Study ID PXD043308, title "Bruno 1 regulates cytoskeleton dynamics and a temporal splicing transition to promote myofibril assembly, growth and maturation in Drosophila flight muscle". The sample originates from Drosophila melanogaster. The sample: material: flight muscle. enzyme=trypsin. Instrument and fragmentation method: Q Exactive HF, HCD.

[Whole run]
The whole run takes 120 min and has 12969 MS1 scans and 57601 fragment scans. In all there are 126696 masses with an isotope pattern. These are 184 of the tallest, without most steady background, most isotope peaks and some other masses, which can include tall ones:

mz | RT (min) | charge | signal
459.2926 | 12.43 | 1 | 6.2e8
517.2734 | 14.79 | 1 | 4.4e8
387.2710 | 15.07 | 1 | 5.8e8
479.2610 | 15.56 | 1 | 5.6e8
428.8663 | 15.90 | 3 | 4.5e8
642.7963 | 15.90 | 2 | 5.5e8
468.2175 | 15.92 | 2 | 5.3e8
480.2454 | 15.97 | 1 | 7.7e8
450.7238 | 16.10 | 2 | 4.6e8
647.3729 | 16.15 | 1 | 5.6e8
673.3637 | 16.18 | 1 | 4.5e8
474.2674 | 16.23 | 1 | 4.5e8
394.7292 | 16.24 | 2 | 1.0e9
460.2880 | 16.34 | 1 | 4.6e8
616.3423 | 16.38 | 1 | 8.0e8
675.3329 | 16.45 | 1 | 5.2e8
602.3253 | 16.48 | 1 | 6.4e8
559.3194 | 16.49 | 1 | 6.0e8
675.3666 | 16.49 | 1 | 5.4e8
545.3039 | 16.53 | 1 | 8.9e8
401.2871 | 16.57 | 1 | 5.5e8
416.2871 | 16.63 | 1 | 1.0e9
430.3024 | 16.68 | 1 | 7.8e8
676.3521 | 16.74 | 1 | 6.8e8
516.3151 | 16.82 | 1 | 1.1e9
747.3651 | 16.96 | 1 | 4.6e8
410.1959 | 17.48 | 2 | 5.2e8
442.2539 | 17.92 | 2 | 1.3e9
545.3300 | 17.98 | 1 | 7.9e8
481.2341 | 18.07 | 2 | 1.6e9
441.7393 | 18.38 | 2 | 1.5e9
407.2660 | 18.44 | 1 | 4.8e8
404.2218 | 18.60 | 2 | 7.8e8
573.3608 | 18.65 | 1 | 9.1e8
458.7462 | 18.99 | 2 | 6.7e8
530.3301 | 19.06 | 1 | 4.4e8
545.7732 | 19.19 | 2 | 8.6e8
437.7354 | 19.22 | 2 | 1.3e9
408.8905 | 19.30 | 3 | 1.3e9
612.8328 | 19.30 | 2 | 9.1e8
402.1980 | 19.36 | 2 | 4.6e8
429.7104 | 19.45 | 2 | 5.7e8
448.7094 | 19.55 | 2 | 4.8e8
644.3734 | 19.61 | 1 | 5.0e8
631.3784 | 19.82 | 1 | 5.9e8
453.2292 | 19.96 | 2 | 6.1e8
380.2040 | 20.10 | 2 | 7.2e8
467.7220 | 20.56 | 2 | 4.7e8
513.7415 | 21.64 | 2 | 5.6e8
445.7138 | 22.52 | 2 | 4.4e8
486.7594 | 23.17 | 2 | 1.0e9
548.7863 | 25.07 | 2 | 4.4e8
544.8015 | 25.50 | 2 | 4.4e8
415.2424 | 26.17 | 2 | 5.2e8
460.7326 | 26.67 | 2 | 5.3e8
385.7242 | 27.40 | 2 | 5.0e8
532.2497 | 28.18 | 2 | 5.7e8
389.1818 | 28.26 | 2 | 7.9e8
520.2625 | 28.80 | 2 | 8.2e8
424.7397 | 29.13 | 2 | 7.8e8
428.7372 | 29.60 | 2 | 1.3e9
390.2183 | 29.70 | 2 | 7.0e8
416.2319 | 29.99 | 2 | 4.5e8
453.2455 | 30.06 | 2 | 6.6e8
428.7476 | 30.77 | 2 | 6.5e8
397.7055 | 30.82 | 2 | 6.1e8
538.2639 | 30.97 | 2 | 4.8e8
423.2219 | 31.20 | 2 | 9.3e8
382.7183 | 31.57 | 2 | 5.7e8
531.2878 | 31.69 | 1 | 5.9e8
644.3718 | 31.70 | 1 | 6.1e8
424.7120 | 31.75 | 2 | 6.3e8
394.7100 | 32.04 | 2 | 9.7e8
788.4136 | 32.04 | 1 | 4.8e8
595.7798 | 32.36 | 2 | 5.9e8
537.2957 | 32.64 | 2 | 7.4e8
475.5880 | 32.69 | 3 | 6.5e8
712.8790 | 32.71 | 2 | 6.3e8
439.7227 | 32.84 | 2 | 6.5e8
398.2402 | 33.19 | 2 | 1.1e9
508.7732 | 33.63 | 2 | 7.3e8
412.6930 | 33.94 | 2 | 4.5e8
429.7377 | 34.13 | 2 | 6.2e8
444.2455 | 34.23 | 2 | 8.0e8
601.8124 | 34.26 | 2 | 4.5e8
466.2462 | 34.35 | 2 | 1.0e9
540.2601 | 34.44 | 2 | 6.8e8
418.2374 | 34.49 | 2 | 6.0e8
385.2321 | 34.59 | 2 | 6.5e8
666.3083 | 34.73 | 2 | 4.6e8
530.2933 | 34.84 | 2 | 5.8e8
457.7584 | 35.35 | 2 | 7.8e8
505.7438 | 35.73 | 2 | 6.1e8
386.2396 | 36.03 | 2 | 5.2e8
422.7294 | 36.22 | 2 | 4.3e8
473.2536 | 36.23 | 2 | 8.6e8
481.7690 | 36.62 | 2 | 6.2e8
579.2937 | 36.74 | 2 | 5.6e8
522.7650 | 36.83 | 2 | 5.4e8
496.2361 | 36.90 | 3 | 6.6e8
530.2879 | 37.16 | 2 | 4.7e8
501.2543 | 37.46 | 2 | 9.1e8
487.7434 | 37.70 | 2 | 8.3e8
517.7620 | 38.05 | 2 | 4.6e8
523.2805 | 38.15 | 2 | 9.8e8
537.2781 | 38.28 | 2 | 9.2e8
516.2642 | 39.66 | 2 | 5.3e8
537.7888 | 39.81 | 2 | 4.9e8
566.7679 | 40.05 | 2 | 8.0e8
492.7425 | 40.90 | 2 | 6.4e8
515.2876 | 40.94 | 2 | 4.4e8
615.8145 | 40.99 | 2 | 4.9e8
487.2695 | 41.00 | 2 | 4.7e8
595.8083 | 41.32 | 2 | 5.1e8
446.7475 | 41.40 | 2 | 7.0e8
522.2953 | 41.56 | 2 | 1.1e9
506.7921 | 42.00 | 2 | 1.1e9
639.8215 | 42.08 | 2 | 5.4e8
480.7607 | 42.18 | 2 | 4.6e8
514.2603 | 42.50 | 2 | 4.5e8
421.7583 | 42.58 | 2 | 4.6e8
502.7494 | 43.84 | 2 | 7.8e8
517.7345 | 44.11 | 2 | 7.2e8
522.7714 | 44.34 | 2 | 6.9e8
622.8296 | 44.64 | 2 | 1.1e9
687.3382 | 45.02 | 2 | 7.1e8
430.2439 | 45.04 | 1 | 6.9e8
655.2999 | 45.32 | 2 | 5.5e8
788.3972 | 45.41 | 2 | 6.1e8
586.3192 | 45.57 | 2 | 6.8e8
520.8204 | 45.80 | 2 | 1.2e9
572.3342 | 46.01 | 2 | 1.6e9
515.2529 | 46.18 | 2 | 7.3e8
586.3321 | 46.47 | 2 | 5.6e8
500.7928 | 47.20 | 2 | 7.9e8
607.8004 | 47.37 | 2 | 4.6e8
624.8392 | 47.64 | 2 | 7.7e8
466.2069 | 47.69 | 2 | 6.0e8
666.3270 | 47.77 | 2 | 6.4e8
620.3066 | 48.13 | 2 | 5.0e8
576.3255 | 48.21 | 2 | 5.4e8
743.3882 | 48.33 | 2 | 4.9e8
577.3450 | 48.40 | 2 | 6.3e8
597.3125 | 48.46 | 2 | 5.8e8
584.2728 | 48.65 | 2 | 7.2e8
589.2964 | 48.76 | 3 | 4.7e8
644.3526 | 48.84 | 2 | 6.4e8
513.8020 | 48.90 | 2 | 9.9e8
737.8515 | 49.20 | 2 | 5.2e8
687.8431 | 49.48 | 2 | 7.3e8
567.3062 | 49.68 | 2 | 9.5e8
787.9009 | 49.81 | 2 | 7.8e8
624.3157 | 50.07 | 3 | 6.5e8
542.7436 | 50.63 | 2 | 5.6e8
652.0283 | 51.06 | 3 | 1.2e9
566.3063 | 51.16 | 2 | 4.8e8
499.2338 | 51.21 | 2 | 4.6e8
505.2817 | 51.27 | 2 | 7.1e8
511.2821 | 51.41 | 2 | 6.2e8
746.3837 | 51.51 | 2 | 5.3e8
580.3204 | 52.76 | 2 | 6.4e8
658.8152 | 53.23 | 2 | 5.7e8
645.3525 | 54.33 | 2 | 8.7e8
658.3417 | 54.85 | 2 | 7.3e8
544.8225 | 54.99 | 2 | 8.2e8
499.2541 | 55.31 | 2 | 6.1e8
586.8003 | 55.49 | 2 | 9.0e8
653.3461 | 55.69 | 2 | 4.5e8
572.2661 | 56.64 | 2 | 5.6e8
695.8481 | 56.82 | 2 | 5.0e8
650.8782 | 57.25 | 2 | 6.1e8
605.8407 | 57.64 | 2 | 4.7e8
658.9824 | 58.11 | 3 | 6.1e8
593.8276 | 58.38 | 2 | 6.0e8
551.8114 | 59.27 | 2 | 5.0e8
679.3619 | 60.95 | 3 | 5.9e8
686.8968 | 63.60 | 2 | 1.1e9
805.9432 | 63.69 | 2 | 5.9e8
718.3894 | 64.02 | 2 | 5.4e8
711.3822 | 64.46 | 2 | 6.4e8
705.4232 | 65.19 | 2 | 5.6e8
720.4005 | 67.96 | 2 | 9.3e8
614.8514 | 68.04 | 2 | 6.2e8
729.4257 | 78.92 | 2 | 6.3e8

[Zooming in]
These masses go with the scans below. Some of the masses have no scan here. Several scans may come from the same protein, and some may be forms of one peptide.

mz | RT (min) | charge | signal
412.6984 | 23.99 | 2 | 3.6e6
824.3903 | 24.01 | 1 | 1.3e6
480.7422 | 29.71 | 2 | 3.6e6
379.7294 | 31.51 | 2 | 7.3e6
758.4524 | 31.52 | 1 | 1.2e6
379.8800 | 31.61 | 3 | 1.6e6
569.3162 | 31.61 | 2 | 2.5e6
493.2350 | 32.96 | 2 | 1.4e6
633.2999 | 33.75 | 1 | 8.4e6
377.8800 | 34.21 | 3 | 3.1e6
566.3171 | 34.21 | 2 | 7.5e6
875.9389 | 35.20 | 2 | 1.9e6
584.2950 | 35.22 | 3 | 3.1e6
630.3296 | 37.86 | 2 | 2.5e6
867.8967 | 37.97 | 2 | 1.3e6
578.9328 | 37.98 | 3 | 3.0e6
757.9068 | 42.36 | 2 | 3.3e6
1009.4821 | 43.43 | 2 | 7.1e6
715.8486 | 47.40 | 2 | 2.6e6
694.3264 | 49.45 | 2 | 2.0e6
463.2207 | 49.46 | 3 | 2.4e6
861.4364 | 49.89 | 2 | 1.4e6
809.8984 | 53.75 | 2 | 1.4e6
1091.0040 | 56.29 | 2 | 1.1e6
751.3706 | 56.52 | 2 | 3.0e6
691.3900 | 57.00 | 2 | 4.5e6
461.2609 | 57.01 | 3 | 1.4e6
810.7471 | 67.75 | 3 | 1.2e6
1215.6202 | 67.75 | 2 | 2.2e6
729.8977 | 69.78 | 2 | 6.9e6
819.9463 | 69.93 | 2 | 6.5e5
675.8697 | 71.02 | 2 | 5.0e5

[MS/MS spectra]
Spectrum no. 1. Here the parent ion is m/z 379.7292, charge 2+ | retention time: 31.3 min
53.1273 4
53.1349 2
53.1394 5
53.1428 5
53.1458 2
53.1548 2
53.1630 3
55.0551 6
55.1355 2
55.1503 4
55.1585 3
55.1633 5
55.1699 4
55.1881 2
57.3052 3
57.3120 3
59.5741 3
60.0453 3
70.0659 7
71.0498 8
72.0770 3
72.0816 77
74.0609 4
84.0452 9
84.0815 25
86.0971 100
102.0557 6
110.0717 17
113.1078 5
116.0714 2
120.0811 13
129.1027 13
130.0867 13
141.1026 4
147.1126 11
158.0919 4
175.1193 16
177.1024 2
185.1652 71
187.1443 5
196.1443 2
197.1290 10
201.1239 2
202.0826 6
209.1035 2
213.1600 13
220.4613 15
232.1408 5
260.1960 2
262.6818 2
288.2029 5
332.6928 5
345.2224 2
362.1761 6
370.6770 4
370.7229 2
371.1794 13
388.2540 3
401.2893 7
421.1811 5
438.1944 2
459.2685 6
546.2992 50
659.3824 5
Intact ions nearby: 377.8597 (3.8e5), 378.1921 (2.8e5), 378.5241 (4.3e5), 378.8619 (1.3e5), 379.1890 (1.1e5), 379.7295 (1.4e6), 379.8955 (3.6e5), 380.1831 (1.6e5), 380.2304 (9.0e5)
Annotated peaks: 60.0453 Imm-S; 72.0816 Imm-V; 86.0971 Imm-L/I; 158.0919 y1-NH3; 175.1193 y1; 185.1652 a2; 201.1239 internal LS; 202.0826 internal SN; 213.1600 b2; 345.2224 y3; 370.7229 p-H2O^2; 459.2685 y4; 546.2992 y5; 659.3824 y6
Best candidate: VLSNAVR (confidence 0.95)
From: Kinesin-like protein costa (cos, O16844)

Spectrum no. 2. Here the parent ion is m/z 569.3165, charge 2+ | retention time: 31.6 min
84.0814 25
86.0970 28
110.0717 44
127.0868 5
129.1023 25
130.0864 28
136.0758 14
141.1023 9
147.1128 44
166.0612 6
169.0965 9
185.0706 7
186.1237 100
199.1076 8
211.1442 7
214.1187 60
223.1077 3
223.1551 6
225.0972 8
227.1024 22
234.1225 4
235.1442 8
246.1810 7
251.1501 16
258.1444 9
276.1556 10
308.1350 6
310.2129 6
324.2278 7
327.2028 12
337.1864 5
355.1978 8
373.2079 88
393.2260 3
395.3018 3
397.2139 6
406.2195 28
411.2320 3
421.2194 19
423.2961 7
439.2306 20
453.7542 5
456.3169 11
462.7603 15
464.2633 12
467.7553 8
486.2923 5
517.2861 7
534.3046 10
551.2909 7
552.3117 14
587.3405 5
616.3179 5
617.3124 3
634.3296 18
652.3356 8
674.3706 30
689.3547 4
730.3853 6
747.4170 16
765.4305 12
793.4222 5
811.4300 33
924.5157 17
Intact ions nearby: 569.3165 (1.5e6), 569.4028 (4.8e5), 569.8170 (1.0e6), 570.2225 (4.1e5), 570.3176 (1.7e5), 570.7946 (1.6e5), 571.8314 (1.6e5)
Annotated peaks: 84.0814 Imm-K-NH3; 86.0970 Imm-L/I; 110.0717 Imm-H; 129.1023 y1-H2O; 130.0864 y1-NH3; 147.1128 y1; 186.1237 a2; 199.1076 internal PE-CO; 211.1442 internal IP; 214.1187 b2; 223.1551 internal IH-CO; 225.0972 internal HS; 227.1024 internal PE; 251.1501 internal IH; 258.1444 y2-H2O; 276.1556 y2; 327.2028 b3; 355.1978 y3-H2O; 373.2079 y3; 397.2139 y7-H2O^2; 406.2195 y7^2; 439.2306 internal IHST; 453.7542 y8-H2O^2; 462.7603 y8^2; 464.2633 b4; 486.2923 y4; 551.2909 b5; 587.3405 y5; 634.3296 b6-H2O; 652.3356 b6; 674.3706 y6; 747.4170 b7-H2O; 765.4305 b7; 793.4222 y7-H2O; 811.4300 y7; 924.5157 y8
Best candidate: NVIHSTIPEK (confidence 0.99)
From: Uncharacterized protein, isoform C (CG17467, Q59DP3)

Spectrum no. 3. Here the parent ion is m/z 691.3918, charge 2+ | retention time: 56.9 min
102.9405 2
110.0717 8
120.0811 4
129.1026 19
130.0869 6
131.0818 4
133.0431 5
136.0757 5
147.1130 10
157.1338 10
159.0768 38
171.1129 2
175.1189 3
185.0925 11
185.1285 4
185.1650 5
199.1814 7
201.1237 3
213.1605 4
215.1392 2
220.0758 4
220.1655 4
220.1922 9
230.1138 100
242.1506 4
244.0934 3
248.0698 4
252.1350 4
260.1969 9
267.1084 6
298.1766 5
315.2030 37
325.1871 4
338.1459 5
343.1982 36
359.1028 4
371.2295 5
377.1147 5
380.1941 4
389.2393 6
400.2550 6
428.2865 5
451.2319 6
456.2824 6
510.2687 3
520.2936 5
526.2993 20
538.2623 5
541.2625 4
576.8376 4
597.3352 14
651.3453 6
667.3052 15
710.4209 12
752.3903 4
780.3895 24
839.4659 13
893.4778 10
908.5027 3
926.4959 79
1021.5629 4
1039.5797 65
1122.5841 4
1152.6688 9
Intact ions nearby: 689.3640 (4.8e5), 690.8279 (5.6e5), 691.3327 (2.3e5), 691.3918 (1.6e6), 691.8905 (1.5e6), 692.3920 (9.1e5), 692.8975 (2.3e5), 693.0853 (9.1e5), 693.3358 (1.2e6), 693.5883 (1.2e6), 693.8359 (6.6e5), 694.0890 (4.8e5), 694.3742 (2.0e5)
Annotated peaks: 110.0717 Imm-H; 129.1026 y1-H2O; 130.0869 y1-NH3; 131.0818 a2; 147.1130 y1; 157.1338 internal AI-CO; 159.0768 b2; 185.1285 internal AI; 201.1237 internal IS; 230.1138 b3; 242.1506 internal GAI; 260.1969 y2; 267.1084 internal HE; 315.2030 a4; 325.1871 b4-H2O; 338.1459 internal AHE; 343.1982 b4; 371.2295 y3-H2O; 380.1941 internal HEI; 389.2393 y3; 428.2865 a5; 451.2319 internal ELAH; 456.2824 b5; 520.2936 y9^2; 526.2993 y4; 576.8376 y10^2; 597.3352 y5; 710.4209 y6; 839.4659 y7; 926.4959 y8; 1021.5629 y9-H2O; 1039.5797 y9; 1122.5841 b11; 1152.6688 y10
Best candidate: TGAIISELAHEIK (confidence 0.99)
From: FI20020p1 (Nt5c, A1Z7V9)

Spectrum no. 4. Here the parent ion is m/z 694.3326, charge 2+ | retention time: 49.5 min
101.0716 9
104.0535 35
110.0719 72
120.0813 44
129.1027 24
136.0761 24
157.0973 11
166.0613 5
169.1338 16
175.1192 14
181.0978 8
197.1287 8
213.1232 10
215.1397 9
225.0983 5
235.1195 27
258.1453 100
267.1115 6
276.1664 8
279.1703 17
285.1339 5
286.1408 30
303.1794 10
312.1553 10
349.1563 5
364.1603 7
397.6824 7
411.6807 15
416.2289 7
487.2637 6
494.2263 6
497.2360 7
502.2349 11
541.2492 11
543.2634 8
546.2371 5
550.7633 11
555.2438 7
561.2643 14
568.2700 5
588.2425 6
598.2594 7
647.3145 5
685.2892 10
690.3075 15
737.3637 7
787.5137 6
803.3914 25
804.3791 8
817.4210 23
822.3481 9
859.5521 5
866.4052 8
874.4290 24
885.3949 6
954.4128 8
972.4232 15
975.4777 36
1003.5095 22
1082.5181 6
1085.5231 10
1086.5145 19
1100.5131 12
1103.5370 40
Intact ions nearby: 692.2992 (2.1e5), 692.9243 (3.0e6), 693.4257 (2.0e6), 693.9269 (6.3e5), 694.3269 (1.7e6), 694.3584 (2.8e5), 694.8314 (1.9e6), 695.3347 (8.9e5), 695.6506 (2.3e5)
Annotated peaks: 104.0535 Imm-M; 110.0719 Imm-H; 120.0813 Imm-F; 129.1027 a2; 136.0761 Imm-Y; 157.0973 b2; 279.1703 y2; 364.1603 internal PHE; 416.2289 y3; 502.2349 y8^2; 546.2371 b10-H2O^2; 550.7633 y9^2; 555.2438 b10^2; 598.2594 internal PHEYA; 685.2892 internal PHEYAS; 737.3637 y6; 866.4052 y7; 885.3949 b8; 954.4128 b9-H2O; 972.4232 b9; 1100.5131 y9
Best candidate: GVMPHEYASHFI (confidence 0.90)
From: FI20020p1 (Nt5c, A1Z7V9)

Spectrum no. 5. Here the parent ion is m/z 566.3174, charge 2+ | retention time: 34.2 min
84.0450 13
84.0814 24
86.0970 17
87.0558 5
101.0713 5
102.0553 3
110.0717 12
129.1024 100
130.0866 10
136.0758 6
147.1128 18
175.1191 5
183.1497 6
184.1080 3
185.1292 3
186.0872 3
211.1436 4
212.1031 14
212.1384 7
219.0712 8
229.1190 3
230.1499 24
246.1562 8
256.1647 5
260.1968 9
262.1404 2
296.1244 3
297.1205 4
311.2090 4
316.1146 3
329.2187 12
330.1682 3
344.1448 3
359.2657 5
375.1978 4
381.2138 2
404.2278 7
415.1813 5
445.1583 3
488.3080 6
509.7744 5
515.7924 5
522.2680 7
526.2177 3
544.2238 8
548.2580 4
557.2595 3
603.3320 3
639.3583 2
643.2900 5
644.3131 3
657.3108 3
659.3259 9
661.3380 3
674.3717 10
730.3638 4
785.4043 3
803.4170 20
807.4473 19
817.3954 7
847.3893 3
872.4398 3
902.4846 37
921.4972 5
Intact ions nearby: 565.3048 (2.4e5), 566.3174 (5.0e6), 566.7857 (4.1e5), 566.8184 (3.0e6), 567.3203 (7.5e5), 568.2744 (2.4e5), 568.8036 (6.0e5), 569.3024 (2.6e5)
Annotated peaks: 84.0450 Imm-E-H2O; 84.0814 Imm-K-NH3; 86.0970 Imm-L/I; 102.0553 Imm-E; 129.1024 y1-H2O; 130.0866 y1-NH3; 147.1128 y1; 212.1384 b2-H2O; 230.1499 b2; 260.1968 y2; 311.2090 b3-H2O; 316.1146 internal EAD; 329.2187 b3; 344.1448 internal DEV; 359.2657 y3; 415.1813 internal VEAD; 445.1583 internal EADE; 488.3080 y4; 515.7924 y9^2; 603.3320 y5; 674.3717 y6; 785.4043 y7-H2O; 803.4170 y7; 872.4398 b8; 902.4846 y8
Best candidate: TKVEADEVLK (confidence 0.99)
From: FI20020p1 (Nt5c, A1Z7V9)

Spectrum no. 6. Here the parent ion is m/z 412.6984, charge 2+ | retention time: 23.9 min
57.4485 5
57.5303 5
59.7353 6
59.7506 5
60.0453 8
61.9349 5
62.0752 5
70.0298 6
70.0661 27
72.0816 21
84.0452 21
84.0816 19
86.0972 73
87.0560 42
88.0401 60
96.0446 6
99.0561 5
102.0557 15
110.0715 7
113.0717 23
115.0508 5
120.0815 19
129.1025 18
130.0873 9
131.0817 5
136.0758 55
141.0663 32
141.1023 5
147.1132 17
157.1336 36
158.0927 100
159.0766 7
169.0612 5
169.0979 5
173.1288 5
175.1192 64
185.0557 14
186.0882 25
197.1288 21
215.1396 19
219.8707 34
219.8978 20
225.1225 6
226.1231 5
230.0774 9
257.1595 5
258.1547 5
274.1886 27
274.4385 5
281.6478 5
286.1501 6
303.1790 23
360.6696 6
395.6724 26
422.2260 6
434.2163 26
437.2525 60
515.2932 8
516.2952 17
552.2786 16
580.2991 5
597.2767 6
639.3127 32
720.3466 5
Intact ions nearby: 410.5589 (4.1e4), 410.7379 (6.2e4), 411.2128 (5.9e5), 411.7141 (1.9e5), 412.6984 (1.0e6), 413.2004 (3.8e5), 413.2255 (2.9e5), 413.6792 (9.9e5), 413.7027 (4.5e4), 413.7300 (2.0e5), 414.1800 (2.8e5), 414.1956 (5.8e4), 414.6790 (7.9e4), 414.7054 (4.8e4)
Annotated peaks: 60.0453 Imm-S; 72.0816 Imm-V; 87.0560 a1; 88.0401 Imm-D; 136.0758 Imm-Y; 158.0927 a2; 169.0612 b2-NH3; 175.1192 y1; 186.0882 b2; 257.1595 y2-NH3; 274.1886 y2; 437.2525 y3; 552.2786 y4; 639.3127 y5
Best candidate: NASDYVR (confidence 0.98)
From: RH13070p (mRpS28, Q8SX15)

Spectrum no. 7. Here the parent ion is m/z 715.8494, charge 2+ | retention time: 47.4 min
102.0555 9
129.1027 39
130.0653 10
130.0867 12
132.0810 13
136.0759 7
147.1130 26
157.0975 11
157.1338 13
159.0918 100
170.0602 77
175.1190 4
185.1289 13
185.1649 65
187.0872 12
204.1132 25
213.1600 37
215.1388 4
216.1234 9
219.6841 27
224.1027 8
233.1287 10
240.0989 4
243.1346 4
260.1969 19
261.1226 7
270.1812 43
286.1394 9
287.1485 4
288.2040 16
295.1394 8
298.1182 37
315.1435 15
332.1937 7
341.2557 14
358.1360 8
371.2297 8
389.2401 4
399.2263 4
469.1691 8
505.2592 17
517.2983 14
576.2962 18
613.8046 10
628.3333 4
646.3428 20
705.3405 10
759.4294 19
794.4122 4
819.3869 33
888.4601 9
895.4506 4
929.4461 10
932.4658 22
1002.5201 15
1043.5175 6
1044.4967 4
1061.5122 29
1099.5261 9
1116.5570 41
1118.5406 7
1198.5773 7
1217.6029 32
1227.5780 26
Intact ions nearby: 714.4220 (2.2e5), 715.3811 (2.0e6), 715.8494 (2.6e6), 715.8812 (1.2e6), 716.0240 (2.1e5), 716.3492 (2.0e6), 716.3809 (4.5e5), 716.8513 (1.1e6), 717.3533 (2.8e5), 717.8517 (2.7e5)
Annotated peaks: 102.0555 Imm-E; 129.1027 y1-H2O; 130.0867 y1-NH3; 147.1130 y1; 159.0918 Imm-W; 260.1969 y2; 287.1485 a2; 298.1182 b2-NH3; 315.1435 b2; 358.1360 internal NNE; 371.2297 y3-H2O; 389.2401 y3; 517.2983 y4; 613.8046 y10-H2O^2; 628.3333 y5-H2O; 646.3428 y5; 759.4294 y6; 888.4601 y7; 1002.5201 y8; 1099.5261 y9-NH3; 1116.5570 y9; 1227.5780 y10-NH3
Best candidate: WQNNEIEQEIK (confidence 0.99)
From: Uncharacterized protein, isoform C (CG17467, Q59DP3)

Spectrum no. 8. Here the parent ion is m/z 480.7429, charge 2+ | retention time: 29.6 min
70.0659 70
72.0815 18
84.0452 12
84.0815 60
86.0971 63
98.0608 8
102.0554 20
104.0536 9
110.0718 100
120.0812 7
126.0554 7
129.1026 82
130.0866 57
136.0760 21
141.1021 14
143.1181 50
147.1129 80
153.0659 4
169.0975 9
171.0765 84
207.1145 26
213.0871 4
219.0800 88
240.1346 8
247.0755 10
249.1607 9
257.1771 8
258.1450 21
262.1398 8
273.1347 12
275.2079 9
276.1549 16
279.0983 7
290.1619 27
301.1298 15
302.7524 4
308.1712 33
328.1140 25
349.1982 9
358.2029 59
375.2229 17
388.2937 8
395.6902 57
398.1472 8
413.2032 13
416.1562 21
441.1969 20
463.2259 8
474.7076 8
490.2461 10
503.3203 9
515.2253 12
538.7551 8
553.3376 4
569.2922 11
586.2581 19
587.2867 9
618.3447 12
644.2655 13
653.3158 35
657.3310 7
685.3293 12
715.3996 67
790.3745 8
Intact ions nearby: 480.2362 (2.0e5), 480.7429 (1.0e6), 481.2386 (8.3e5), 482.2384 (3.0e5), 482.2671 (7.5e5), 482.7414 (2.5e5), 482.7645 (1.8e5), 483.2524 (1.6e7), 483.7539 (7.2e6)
Annotated peaks: 72.0815 Imm-V; 84.0452 Imm-E-H2O; 84.0815 Imm-K-NH3; 86.0971 Imm-L/I; 102.0554 Imm-E; 110.0718 Imm-H; 129.1026 y1-H2O; 130.0866 y1-NH3; 136.0760 Imm-Y; 143.1181 a2; 147.1129 y1; 258.1450 y2-H2O; 273.1347 internal HY-CO; 276.1549 y2; 279.0983 internal YD; 290.1619 b3-H2O; 301.1298 internal HY; 308.1712 b3; 375.2229 y3; 395.6902 y6^2; 416.1562 internal HYD; 490.2461 y4; 515.2253 internal HYDV; 586.2581 b5; 653.3158 y5; 657.3310 a6; 685.3293 b6; 790.3745 y6
Best candidate: GLHYDVEK (confidence 0.99)
From: FI20020p1 (Nt5c, A1Z7V9)

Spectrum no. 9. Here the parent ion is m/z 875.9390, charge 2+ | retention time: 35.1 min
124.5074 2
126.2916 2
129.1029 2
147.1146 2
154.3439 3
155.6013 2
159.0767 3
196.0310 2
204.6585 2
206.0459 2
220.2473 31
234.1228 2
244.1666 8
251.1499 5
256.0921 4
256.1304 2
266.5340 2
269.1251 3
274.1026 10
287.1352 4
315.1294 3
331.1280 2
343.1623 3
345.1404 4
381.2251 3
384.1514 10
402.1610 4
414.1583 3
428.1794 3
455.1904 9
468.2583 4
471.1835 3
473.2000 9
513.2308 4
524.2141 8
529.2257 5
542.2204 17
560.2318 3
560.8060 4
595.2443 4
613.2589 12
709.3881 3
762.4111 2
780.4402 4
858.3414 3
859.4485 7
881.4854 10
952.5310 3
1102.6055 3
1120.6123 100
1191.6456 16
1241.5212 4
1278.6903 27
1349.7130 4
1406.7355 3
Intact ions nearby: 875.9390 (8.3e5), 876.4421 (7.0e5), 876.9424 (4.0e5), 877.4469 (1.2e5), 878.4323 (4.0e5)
Annotated peaks: 129.1029 y1-H2O; 147.1146 y1; 159.0767 b2; 244.1666 y2; 256.0921 b3-H2O; 256.1304 internal SAP; 274.1026 b3; 287.1352 internal AGAS; 315.1294 internal DAGA; 331.1280 internal SDAG; 345.1404 b4; 381.2251 y3; 384.1514 b5-H2O; 402.1610 b5; 455.1904 b6-H2O; 468.2583 y4; 473.2000 b6; 542.2204 b7-H2O; 560.2318 b7; 560.8060 y11^2; 613.2589 b8-H2O; 709.3881 y6; 762.4111 y7-H2O; 780.4402 y7; 881.4854 y8; 952.5310 y9; 1102.6055 y11-H2O; 1120.6123 y11; 1191.6456 y12; 1278.6903 y13; 1349.7130 y14; 1406.7355 y15
Best candidate: ASDAGASAPAATAQISHPK (confidence 0.99)
From: FI20020p1 (Nt5c, A1Z7V9)

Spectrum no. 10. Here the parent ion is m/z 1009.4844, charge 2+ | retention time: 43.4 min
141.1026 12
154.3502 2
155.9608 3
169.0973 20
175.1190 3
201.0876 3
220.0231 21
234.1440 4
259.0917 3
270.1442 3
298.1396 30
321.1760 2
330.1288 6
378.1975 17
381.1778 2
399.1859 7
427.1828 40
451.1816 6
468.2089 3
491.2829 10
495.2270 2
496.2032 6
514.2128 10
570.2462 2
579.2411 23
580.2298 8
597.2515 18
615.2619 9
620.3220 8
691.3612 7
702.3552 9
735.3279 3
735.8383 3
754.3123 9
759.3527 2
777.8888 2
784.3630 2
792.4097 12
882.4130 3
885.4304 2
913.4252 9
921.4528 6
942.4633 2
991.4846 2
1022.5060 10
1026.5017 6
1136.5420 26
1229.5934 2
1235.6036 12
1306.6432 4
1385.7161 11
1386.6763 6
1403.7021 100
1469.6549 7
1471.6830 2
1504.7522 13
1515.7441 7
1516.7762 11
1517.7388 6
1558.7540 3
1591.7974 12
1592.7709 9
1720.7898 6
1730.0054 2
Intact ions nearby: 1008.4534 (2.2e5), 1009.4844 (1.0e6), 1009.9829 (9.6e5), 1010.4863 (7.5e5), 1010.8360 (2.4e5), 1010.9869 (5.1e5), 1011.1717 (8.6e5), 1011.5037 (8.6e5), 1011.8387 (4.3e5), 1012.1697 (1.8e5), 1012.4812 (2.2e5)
Annotated peaks: 141.1026 a2; 169.0973 b2; 201.0876 internal AE; 234.1440 y2; 259.0917 internal EE; 270.1442 a3; 298.1396 b3; 321.1760 y3; 330.1288 internal AEE; 378.1975 y4; 399.1859 a4; 427.1828 b4; 491.2829 y5; 496.2032 b5-H2O; 514.2128 b5; 597.2515 b6-H2O; 615.2619 b6; 620.3220 y6; 691.3612 y7; 702.3552 y14^2; 792.4097 y8; 882.4130 b9; 921.4528 y9; 1022.5060 y10; 1136.5420 y11; 1235.6036 y12; 1306.6432 y13; 1386.6763 y14-NH3; 1403.7021 y14; 1504.7522 y15; 1591.7974 y16
Best candidate: PAEESTPAVNTETAEIGSSK (confidence 0.99)
From: RH13070p (mRpS28, Q8SX15)

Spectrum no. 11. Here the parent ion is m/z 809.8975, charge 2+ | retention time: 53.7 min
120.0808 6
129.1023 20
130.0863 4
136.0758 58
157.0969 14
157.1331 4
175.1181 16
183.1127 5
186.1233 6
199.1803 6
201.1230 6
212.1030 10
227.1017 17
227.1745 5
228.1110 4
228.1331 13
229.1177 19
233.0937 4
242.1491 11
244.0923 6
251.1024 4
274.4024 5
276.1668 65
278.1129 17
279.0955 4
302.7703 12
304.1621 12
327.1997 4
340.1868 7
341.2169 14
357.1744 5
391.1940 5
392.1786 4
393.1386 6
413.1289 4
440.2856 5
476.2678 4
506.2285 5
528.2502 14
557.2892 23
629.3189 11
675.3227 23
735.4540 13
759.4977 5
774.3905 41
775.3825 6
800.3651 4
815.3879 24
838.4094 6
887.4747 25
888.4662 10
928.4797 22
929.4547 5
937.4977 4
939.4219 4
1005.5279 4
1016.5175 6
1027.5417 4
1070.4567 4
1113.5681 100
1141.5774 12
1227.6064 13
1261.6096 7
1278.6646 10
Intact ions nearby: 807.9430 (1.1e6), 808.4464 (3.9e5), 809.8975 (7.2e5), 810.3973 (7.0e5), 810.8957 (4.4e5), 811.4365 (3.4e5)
Annotated peaks: 120.0808 Imm-F; 136.0758 Imm-Y; 175.1181 y1; 201.1230 a2; 212.1030 internal NP; 227.1017 internal PE; 229.1177 b2; 251.1024 internal DY-CO; 276.1668 y2; 278.1129 internal YN; 279.0955 internal DY; 340.1868 internal PEI; 391.1940 y3; 392.1786 b3; 393.1386 internal DYN; 506.2285 b4; 528.2502 y4; 557.2892 y9^2; 675.3227 y5; 774.3905 y6; 887.4747 y7; 1016.5175 y8; 1113.5681 y9; 1227.6064 y10
Best candidate: IDYNPEIVFHDTR (confidence 0.99)
From: FI20020p1 (Nt5c, A1Z7V9)

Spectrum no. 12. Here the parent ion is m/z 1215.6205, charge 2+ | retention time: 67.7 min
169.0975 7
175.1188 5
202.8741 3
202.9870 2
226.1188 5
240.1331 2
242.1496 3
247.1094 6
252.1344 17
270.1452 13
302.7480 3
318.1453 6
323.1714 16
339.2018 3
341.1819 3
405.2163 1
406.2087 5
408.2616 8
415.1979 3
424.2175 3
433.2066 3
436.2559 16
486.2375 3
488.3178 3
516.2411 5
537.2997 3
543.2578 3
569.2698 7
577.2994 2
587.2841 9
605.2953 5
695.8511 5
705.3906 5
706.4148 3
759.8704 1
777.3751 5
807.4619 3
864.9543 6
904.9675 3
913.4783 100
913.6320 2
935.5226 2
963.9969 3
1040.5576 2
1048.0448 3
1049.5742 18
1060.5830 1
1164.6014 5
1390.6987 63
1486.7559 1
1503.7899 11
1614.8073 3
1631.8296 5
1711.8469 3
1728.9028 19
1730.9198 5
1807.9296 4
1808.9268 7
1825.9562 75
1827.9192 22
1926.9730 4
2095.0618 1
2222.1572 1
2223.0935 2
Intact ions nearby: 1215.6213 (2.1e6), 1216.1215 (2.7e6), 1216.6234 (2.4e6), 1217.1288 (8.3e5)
Annotated peaks: 169.0975 internal AP; 175.1188 y1; 226.1188 internal PQ; 240.1331 internal APA; 242.1496 internal QL; 247.1094 b2-H2O; 252.1344 internal TAP-H2O; 270.1452 internal TAP; 318.1453 b3-H2O; 323.1714 internal PPQ; 339.2018 internal PQL; 341.1819 internal TAPA; 405.2163 a4; 415.1979 b4-H2O; 424.2175 internal TPPQ; 433.2066 b4; 436.2559 internal PPQL; 486.2375 b5-H2O; 488.3178 y4; 577.2994 a6; 587.2841 b6-H2O; 605.2953 b6; 695.8511 y12^2; 706.4148 y6; 807.4619 y7; 864.9543 y15^2; 904.9675 y16-NH3^2; 913.4783 y16^2; 935.5226 y8; 963.9969 y17^2; 1040.5576 b10; 1048.0448 y19^2; 1049.5742 y9; 1164.6014 y10; 1390.6987 y12; 1486.7559 y13-NH3; 1503.7899 y13; 1614.8073 y14-NH3; 1631.8296 y14; 1711.8469 y15-NH3; 1728.9028 y15; 1807.9296 y16-H2O; 1808.9268 y16-NH3; 1825.9562 y16; 1926.9730 y17; 2095.0618 y19
Best candidate: YTAPATPPQLPEDNQTFASLLR (confidence 0.99)
From: RH13070p (mRpS28, Q8SX15)

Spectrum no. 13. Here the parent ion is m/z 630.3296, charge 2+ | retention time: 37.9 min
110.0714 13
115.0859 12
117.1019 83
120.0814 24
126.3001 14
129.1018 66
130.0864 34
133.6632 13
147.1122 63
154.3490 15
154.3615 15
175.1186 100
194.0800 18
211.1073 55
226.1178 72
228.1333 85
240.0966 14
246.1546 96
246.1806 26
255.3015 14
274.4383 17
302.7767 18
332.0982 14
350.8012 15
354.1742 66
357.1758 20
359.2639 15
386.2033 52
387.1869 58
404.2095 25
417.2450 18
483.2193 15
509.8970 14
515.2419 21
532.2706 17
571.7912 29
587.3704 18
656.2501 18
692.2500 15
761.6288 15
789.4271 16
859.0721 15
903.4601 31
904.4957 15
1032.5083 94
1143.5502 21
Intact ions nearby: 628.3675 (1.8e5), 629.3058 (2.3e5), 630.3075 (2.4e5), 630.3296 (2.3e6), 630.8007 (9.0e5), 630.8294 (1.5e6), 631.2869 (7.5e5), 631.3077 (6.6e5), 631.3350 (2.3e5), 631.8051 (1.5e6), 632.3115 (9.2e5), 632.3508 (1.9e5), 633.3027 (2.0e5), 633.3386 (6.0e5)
Annotated peaks: 129.1018 y1-H2O; 130.0864 y1-NH3; 147.1122 y1; 211.1073 b2-NH3; 228.1333 b2; 246.1806 y2; 357.1758 b3; 359.2639 y3; 571.7912 y10-H2O^2; 587.3704 y5; 656.2501 b6-NH3; 789.4271 y7; 1032.5083 y9; 1143.5502 y10-NH3
Best candidate: VQENSDVEIVK (confidence 0.99)
From: Uncharacterized protein, isoform C (CG17467, Q59DP3)

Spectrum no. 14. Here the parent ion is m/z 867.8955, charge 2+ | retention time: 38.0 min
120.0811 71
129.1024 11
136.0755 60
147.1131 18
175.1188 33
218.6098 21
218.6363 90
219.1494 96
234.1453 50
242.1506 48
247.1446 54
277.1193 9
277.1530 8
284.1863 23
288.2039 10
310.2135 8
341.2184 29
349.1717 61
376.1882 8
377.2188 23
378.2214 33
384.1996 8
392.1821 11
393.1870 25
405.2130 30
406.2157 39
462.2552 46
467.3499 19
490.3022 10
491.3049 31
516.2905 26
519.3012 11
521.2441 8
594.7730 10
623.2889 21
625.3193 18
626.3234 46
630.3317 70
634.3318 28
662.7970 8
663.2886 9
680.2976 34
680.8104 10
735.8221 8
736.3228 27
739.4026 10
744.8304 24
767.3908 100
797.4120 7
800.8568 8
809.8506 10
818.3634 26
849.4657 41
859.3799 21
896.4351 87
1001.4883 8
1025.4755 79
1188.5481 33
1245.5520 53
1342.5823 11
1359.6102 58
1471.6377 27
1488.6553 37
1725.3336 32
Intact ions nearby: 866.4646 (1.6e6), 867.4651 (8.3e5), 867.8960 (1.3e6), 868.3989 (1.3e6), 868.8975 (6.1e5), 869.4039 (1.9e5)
Annotated peaks: 120.0811 Imm-F; 136.0755 Imm-Y; 175.1188 y1; 219.1494 a2; 247.1446 b2; 277.1193 internal FE; 288.2039 y2; 376.1882 b3; 516.2905 y4; 594.7730 y9^2; 623.2889 y10^2; 630.3317 y5; 680.2976 y11^2; 735.8221 y12-H2O^2; 736.3228 y12-NH3^2; 744.8304 y12^2; 767.3908 y6; 809.8506 y13-NH3^2; 818.3634 y13^2; 859.3799 p-NH3^2; 896.4351 y7; 1025.4755 y8; 1188.5481 y9; 1245.5520 y10; 1342.5823 y11-NH3; 1359.6102 y11; 1471.6377 y12-NH3; 1488.6553 y12
Best candidate: VFENGYEEHNNNLR (confidence 0.99)
From: Uncharacterized protein, isoform C (CG17467, Q59DP3)

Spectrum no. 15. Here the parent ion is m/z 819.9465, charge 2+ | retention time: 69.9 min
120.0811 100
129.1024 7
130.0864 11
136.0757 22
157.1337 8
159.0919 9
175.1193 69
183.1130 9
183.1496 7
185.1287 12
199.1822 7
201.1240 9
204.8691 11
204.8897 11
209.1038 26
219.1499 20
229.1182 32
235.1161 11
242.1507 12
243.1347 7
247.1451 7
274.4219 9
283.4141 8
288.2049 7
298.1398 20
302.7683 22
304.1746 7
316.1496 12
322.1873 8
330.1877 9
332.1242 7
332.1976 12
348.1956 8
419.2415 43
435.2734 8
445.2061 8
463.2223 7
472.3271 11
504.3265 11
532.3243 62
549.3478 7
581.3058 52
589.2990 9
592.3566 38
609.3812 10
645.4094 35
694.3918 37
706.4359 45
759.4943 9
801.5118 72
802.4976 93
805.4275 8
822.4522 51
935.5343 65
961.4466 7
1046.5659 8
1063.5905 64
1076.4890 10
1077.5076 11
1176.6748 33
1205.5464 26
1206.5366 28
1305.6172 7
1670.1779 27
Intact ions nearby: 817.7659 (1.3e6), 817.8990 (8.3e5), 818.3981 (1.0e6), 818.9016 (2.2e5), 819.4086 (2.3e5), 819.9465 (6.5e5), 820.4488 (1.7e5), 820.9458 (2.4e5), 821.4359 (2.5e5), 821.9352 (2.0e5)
Annotated peaks: 120.0811 Imm-F; 136.0757 Imm-Y; 175.1193 y1; 201.1240 a2; 229.1182 b2; 242.1507 internal LQ; 298.1398 b3-H2O; 316.1496 b3; 348.1956 internal SFL; 419.2415 y3-H2O; 445.2061 b4-H2O; 463.2223 b4; 581.3058 y5; 694.3918 y6; 805.4275 y7-NH3; 822.4522 y7; 935.5343 y8; 1046.5659 y9-NH3; 1063.5905 y9; 1176.6748 y10
Best candidate: LDSFLQLQLGSVYR (confidence 0.99)
From: FI20020p1 (Nt5c, A1Z7V9)

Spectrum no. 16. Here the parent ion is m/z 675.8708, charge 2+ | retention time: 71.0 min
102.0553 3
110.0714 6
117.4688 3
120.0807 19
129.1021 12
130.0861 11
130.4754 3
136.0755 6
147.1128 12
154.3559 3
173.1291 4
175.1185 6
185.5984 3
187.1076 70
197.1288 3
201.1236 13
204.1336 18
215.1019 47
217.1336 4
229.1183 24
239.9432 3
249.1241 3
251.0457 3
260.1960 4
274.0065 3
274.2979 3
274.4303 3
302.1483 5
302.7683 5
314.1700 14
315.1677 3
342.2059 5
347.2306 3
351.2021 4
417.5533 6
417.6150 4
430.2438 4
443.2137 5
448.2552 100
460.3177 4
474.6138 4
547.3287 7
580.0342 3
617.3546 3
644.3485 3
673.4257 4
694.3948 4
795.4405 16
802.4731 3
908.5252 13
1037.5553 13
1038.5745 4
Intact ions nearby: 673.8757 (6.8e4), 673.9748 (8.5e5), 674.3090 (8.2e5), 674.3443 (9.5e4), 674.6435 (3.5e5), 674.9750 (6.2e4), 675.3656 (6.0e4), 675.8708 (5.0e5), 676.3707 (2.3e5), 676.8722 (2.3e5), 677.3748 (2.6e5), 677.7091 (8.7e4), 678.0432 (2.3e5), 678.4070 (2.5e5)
Annotated peaks: 102.0553 Imm-E; 120.0807 Imm-F; 129.1021 y1-H2O; 130.0861 y1-NH3; 147.1128 y1; 187.1076 a2; 197.1288 internal VP; 201.1236 internal VE-CO; 204.1336 y2; 215.1019 b2; 229.1183 internal VE; 249.1241 internal TF; 302.1483 internal PFG; 314.1700 b3; 351.2021 y3; 430.2438 y4-H2O; 443.2137 b4; 448.2552 y4; 547.3287 y5; 694.3948 y6; 795.4405 y7; 908.5252 y8; 1037.5553 y9
Best candidate: DVVELTFVPFGK (confidence 0.99)
From: GILT-like protein 1 (GILT1, Q95RA9)

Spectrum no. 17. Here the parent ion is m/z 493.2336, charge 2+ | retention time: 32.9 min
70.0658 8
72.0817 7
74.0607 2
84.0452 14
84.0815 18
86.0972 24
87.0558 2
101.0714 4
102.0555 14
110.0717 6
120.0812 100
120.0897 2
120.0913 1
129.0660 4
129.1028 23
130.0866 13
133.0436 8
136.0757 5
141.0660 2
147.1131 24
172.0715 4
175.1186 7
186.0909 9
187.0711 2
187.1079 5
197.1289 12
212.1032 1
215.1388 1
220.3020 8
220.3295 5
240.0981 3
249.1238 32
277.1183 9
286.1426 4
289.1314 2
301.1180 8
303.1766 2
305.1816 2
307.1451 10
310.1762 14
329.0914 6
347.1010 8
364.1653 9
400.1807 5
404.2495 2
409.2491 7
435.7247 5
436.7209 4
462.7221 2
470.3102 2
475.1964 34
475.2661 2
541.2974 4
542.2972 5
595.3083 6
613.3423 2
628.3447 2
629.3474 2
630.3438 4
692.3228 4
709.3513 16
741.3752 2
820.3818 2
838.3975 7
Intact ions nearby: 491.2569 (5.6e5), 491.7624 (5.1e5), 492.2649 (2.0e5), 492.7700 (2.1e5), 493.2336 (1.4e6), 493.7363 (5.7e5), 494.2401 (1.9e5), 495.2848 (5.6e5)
Annotated peaks: 72.0817 Imm-V; 84.0452 Imm-E-H2O; 84.0815 Imm-K-NH3; 87.0558 Imm-N; 102.0555 Imm-E; 120.0812 Imm-F; 129.1028 y1-H2O; 130.0866 y1-NH3; 136.0757 Imm-Y; 147.1131 y1; 172.0715 internal NG; 187.0711 internal GE; 249.1238 a2; 277.1183 b2; 310.1762 y2; 400.1807 internal NGEV; 409.2491 y3; 595.3083 y5; 692.3228 y6-NH3; 709.3513 y6; 820.3818 y7-H2O; 838.3975 y7
Best candidate: FENGEVYK (confidence 0.99)
From: Uncharacterized protein, isoform C (CG17467, Q59DP3)

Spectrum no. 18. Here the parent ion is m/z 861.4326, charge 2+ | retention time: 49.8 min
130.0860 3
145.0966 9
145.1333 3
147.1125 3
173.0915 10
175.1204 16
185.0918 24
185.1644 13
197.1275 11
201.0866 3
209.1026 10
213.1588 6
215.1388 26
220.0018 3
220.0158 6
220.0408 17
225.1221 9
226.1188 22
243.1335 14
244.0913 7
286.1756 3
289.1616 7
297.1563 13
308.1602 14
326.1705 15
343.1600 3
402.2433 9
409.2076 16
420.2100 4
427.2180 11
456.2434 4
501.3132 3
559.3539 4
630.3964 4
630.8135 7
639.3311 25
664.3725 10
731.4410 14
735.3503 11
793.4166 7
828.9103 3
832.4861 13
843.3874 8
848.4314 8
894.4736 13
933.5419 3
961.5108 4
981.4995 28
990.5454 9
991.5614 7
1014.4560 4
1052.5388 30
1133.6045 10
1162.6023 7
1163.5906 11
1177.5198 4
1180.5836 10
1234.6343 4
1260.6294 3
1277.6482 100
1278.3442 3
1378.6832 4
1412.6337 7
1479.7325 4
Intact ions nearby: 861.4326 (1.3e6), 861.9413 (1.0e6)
Annotated peaks: 175.1204 y1; 185.1644 internal VI-CO; 213.1588 internal VI; 215.1388 a2; 225.1221 b2-H2O; 226.1188 internal PQ; 243.1335 b2; 289.1616 y2; 297.1563 internal PQA; 326.1705 b3-H2O; 402.2433 y3; 427.2180 b4-H2O; 501.3132 y4; 630.8135 y11-NH3^2; 639.3311 y11^2; 664.3725 y5; 793.4166 y6; 894.4736 y7; 981.4995 y8; 1052.5388 y9; 1162.6023 y10-H2O; 1163.5906 y10-NH3; 1180.5836 y10; 1260.6294 y11-NH3; 1277.6482 y11; 1378.6832 y12; 1479.7325 y13
Best candidate: ELTTPQASTEYVINR (confidence 0.90)
From: Large ribosomal subunit protein uL18m (mRpL18, Q9XY36)

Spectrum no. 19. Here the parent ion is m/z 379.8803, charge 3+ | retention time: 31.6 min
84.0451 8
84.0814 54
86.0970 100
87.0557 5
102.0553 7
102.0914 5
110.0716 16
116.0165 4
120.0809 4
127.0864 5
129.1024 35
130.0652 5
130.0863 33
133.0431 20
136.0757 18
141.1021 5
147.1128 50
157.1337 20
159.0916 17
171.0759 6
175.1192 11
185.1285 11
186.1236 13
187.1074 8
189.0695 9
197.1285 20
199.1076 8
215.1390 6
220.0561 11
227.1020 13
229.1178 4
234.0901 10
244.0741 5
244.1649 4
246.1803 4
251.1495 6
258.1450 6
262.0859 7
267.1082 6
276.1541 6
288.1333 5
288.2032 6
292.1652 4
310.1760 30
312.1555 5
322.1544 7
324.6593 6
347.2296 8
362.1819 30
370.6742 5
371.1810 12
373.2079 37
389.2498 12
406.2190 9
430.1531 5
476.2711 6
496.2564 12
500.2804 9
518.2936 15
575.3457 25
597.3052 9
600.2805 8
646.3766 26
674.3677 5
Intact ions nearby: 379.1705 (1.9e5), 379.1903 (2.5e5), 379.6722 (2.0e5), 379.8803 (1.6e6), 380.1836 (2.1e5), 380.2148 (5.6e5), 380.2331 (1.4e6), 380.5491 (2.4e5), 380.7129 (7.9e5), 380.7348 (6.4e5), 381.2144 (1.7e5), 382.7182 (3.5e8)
Same neutral mass as scan 2, at another charge and at about the same time. The peaks in common include that scan's y1, y2, y3, y6 and y7^2.
Annotated peaks: 84.0451 Imm-E-H2O; 84.0814 Imm-K-NH3; 86.0970 Imm-L/I; 87.0557 a1; 102.0553 Imm-E; 110.0716 Imm-H; 129.1024 y1-H2O; 130.0863 y1-NH3; 147.1128 y1; 186.1236 a2; 187.1074 y3^2; 258.1450 y2-H2O; 276.1541 y2; 310.1760 b3-NH3; 373.2079 y3; 406.2190 y7^2; 674.3677 y6
Best candidate: NVIHSTIPEK (confidence 0.99)
From: Uncharacterized protein, isoform C (CG17467, Q59DP3)

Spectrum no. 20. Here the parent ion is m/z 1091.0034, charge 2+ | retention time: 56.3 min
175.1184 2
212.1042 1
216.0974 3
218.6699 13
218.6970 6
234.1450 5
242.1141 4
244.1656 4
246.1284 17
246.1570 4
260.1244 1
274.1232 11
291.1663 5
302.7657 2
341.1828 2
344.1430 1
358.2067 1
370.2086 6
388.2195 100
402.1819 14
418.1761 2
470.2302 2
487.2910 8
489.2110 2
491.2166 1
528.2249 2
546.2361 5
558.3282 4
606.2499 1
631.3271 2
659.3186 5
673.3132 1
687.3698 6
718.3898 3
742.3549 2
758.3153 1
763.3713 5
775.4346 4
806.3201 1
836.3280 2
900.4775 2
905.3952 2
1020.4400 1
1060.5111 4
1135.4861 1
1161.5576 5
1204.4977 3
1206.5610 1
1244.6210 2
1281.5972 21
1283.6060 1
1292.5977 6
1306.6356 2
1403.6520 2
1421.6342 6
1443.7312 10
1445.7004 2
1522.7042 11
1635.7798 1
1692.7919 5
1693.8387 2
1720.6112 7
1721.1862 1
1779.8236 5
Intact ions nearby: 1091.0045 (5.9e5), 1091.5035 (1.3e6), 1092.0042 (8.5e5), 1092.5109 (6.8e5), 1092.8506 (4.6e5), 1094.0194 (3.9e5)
Annotated peaks: 216.0974 internal QS; 234.1450 y2; 242.1141 internal PGS; 246.1284 a2; 274.1232 b2; 291.1663 y3; 341.1828 internal VPGS; 370.2086 y4-H2O; 388.2195 y4; 402.1819 b3; 487.2910 y5; 489.2110 b4; 528.2249 b5-H2O; 546.2361 b5; 558.3282 y6; 631.3271 a6; 659.3186 b6; 687.3698 y7; 742.3549 b7-H2O; 900.4775 y9; 1020.4400 b9; 1060.5111 y10; 1161.5576 y11; 1292.5977 y12; 1403.6520 y13-H2O; 1421.6342 y13; 1522.7042 y14; 1635.7798 y15; 1692.7919 y16; 1779.8236 y17
Best candidate: C[Carbamidomethyl]LQSGITEMTC[Carbamidomethyl]NVEAVPGSK (confidence 0.99)
From: Large ribosomal subunit protein uL18m (mRpL18, Q9XY36)

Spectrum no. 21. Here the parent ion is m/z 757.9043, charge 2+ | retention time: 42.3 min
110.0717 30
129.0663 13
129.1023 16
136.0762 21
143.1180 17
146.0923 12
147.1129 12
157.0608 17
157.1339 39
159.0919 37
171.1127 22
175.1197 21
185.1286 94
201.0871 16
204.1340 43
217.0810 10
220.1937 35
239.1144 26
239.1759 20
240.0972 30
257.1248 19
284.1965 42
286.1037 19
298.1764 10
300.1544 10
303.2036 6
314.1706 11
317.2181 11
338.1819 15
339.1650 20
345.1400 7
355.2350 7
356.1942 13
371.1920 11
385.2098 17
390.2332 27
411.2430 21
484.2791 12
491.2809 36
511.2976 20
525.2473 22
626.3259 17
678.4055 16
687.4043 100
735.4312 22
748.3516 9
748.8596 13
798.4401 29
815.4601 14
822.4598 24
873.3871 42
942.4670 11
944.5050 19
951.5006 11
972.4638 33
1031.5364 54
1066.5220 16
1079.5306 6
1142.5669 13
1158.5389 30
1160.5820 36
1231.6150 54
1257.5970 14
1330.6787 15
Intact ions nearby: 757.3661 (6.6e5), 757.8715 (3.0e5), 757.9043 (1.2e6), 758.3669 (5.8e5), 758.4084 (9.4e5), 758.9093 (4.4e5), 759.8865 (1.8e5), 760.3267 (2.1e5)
Annotated peaks: 129.1023 y1-H2O; 143.1180 internal AV-CO; 147.1129 y1; 157.1339 a2; 171.1127 internal AV; 185.1286 b2; 201.0871 internal AE; 204.1340 y2; 217.0810 internal ES; 284.1965 b3; 298.1764 internal PVT; 300.1544 internal VAE; 303.2036 y3; 345.1400 internal SEQ; 355.2350 b4; 371.1920 internal AVAE; 385.2098 internal PVTS; 390.2332 y4; 484.2791 b5; 491.2809 y5; 687.4043 y7; 798.4401 y8-NH3; 815.4601 y8; 944.5050 y9; 1031.5364 y10; 1142.5669 y11-H2O; 1160.5820 y11; 1231.6150 y12; 1330.6787 y13
Best candidate: LAVAESEQPVTSVGK (confidence 0.99)
From: Uncharacterized protein, isoform C (CG17467, Q59DP3)

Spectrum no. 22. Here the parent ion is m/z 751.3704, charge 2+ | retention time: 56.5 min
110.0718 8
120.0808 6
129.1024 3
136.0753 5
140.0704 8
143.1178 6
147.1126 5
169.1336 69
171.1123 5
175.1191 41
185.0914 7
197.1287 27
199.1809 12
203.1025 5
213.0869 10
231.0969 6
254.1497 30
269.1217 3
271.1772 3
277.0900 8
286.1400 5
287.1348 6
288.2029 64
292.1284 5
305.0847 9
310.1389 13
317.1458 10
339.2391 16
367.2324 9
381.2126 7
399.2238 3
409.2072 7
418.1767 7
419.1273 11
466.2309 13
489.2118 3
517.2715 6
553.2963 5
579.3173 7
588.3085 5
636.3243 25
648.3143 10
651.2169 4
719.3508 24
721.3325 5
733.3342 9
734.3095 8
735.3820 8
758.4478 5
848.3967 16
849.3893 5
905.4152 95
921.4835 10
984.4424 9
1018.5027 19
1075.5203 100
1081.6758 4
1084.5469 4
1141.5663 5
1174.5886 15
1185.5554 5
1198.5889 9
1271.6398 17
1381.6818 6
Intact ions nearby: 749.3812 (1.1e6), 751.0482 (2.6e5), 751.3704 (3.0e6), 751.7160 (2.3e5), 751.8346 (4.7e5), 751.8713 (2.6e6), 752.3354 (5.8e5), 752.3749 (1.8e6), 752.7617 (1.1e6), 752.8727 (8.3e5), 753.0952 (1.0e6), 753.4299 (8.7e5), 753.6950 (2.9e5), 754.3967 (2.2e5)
Annotated peaks: 143.1178 internal GL-CO; 169.1336 internal PV-CO; 171.1123 internal GL; 175.1191 y1; 197.1287 internal PV; 203.1025 a2; 213.0869 b2-H2O; 231.0969 b2; 254.1497 internal PVG; 271.1772 y2-NH3; 288.2029 y2; 310.1389 b3-H2O; 367.2324 internal PVGL; 409.2072 b4-H2O; 466.2309 b5-H2O; 517.2715 y4; 553.2963 internal PVGLGE; 579.3173 b6-H2O; 636.3243 y12^2; 648.3143 y5; 719.3508 y6; 848.3967 y7; 905.4152 y8; 1018.5027 y9; 1075.5203 y10; 1174.5886 y11; 1271.6398 y12
Best candidate: ETPVGLGEAMNDIR (confidence 0.99)
From: Uncharacterized protein, isoform C (CG17467, Q59DP3)

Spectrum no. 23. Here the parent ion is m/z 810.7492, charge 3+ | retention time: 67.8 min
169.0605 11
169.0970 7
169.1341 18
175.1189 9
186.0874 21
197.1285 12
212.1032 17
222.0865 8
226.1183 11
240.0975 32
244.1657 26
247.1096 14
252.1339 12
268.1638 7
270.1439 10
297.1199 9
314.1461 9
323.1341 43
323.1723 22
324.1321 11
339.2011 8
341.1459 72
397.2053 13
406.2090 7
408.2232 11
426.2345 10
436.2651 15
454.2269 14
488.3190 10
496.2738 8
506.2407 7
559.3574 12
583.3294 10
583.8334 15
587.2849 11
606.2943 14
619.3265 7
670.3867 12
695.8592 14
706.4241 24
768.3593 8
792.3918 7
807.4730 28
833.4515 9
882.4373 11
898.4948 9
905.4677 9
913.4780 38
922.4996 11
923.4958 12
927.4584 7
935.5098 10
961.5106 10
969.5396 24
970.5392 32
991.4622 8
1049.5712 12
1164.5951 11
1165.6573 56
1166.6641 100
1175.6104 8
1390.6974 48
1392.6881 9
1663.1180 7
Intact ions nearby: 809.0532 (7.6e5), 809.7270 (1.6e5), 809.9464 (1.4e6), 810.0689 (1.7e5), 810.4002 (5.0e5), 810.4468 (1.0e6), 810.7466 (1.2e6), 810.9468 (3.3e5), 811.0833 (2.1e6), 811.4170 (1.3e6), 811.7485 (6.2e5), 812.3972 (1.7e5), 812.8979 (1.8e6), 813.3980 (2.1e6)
Same neutral mass as scan 12, at another charge and at about the same time. Shared peaks include that scan's y4, y6, y7, y9, y10, y12, y12^2 and y16^2.
Annotated peaks: 175.1189 y1; 247.1096 b2-H2O; 252.1339 internal TAP-H2O; 270.1439 internal TAP; 323.1723 internal PPQ; 339.2011 internal PQL; 488.3190 y4; 559.3574 y5; 587.2849 b6-H2O; 695.8592 y12^2; 706.4241 y6; 807.4730 y7; 913.4780 y16^2; 927.4584 b9; 1049.5712 y9; 1164.5951 y10; 1390.6974 y12
Best candidate: YTAPATPPQLPEDNQTFASLLR (confidence 0.90)
From: RH13070p (mRpS28, Q8SX15)

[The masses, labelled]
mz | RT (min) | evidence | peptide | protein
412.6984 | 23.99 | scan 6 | NASDYVR | mRpS28
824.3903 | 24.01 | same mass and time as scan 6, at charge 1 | NASDYVR | mRpS28
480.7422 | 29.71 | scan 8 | GLHYDVEK | Nt5c
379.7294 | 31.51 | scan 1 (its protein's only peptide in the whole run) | VLSNAVR | cos (rests on one peptide)
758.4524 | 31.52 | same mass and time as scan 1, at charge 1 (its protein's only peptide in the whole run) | VLSNAVR | cos (rests on one peptide)
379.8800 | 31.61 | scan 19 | NVIHSTIPEK | Uncharacterized protein, isoform C (Q59DP3)
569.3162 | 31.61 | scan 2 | NVIHSTIPEK | Uncharacterized protein, isoform C (Q59DP3)
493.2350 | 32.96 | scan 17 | FENGEVYK | Uncharacterized protein, isoform C (Q59DP3)
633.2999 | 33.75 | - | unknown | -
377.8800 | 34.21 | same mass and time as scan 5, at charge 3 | TKVEADEVLK | Nt5c
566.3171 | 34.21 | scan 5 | TKVEADEVLK | Nt5c
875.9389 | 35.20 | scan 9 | ASDAGASAPAATAQISHPK | Nt5c
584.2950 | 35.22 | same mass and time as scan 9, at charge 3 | ASDAGASAPAATAQISHPK | Nt5c
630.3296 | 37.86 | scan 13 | VQENSDVEIVK | Uncharacterized protein, isoform C (Q59DP3)
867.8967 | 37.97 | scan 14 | VFENGYEEHNNNLR | Uncharacterized protein, isoform C (Q59DP3)
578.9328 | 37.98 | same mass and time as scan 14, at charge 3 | VFENGYEEHNNNLR | Uncharacterized protein, isoform C (Q59DP3)
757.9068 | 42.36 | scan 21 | LAVAESEQPVTSVGK | Uncharacterized protein, isoform C (Q59DP3)
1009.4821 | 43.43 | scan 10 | PAEESTPAVNTETAEIGSSK | mRpS28
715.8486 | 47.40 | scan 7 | WQNNEIEQEIK | Uncharacterized protein, isoform C (Q59DP3)
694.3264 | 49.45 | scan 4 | GVMPHEYASHFI | Nt5c
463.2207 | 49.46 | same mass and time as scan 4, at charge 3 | GVMPHEYASHFI | Nt5c
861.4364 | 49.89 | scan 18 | ELTTPQASTEYVINR | mRpL18
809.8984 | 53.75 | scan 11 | IDYNPEIVFHDTR | Nt5c
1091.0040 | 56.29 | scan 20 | C[Carbamidomethyl]LQSGITEMTC[Carbamidomethyl]NVEAVPGSK | mRpL18
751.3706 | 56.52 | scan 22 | ETPVGLGEAMNDIR | Uncharacterized protein, isoform C (Q59DP3)
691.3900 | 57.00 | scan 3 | TGAIISELAHEIK | Nt5c
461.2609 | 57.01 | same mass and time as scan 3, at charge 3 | TGAIISELAHEIK | Nt5c
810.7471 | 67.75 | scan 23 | YTAPATPPQLPEDNQTFASLLR | mRpS28
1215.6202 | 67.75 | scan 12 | YTAPATPPQLPEDNQTFASLLR | mRpS28
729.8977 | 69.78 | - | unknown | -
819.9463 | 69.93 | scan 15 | LDSFLQLQLGSVYR | Nt5c
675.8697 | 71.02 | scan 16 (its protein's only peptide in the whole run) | DVVELTFVPFGK | GILT1 (rests on one peptide)

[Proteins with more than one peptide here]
- Scans 2, 7, 13, 14, 17, 19, 21 and 22: 7 peptides of Uncharacterized protein, isoform C (CG17467, Q59DP3). These scans cover residues 53-62, 181-194, 254-267, 310-324, 341-348, 411-421 and 591-601 of its 649 residues.
- Scans 3, 4, 5, 8, 9, 11 and 15: 7 peptides of FI20020p1 (Nt5c, A1Z7V9). These scans cover residues 52-70, 164-171, 177-190, 193-202, 256-268, 422-434 and 537-548 of its 548 residues.
- Scans 6, 10, 12 and 23: 3 peptides of RH13070p (mRpS28, Q8SX15). These scans cover residues 37-56, 66-87 and 132-138 of its 194 residues.
- Scans 18 and 20: 2 peptides of Large ribosomal subunit protein uL18m (mRpL18, Q9XY36). These scans cover residues 19-33 and 118-137 of its 186 residues.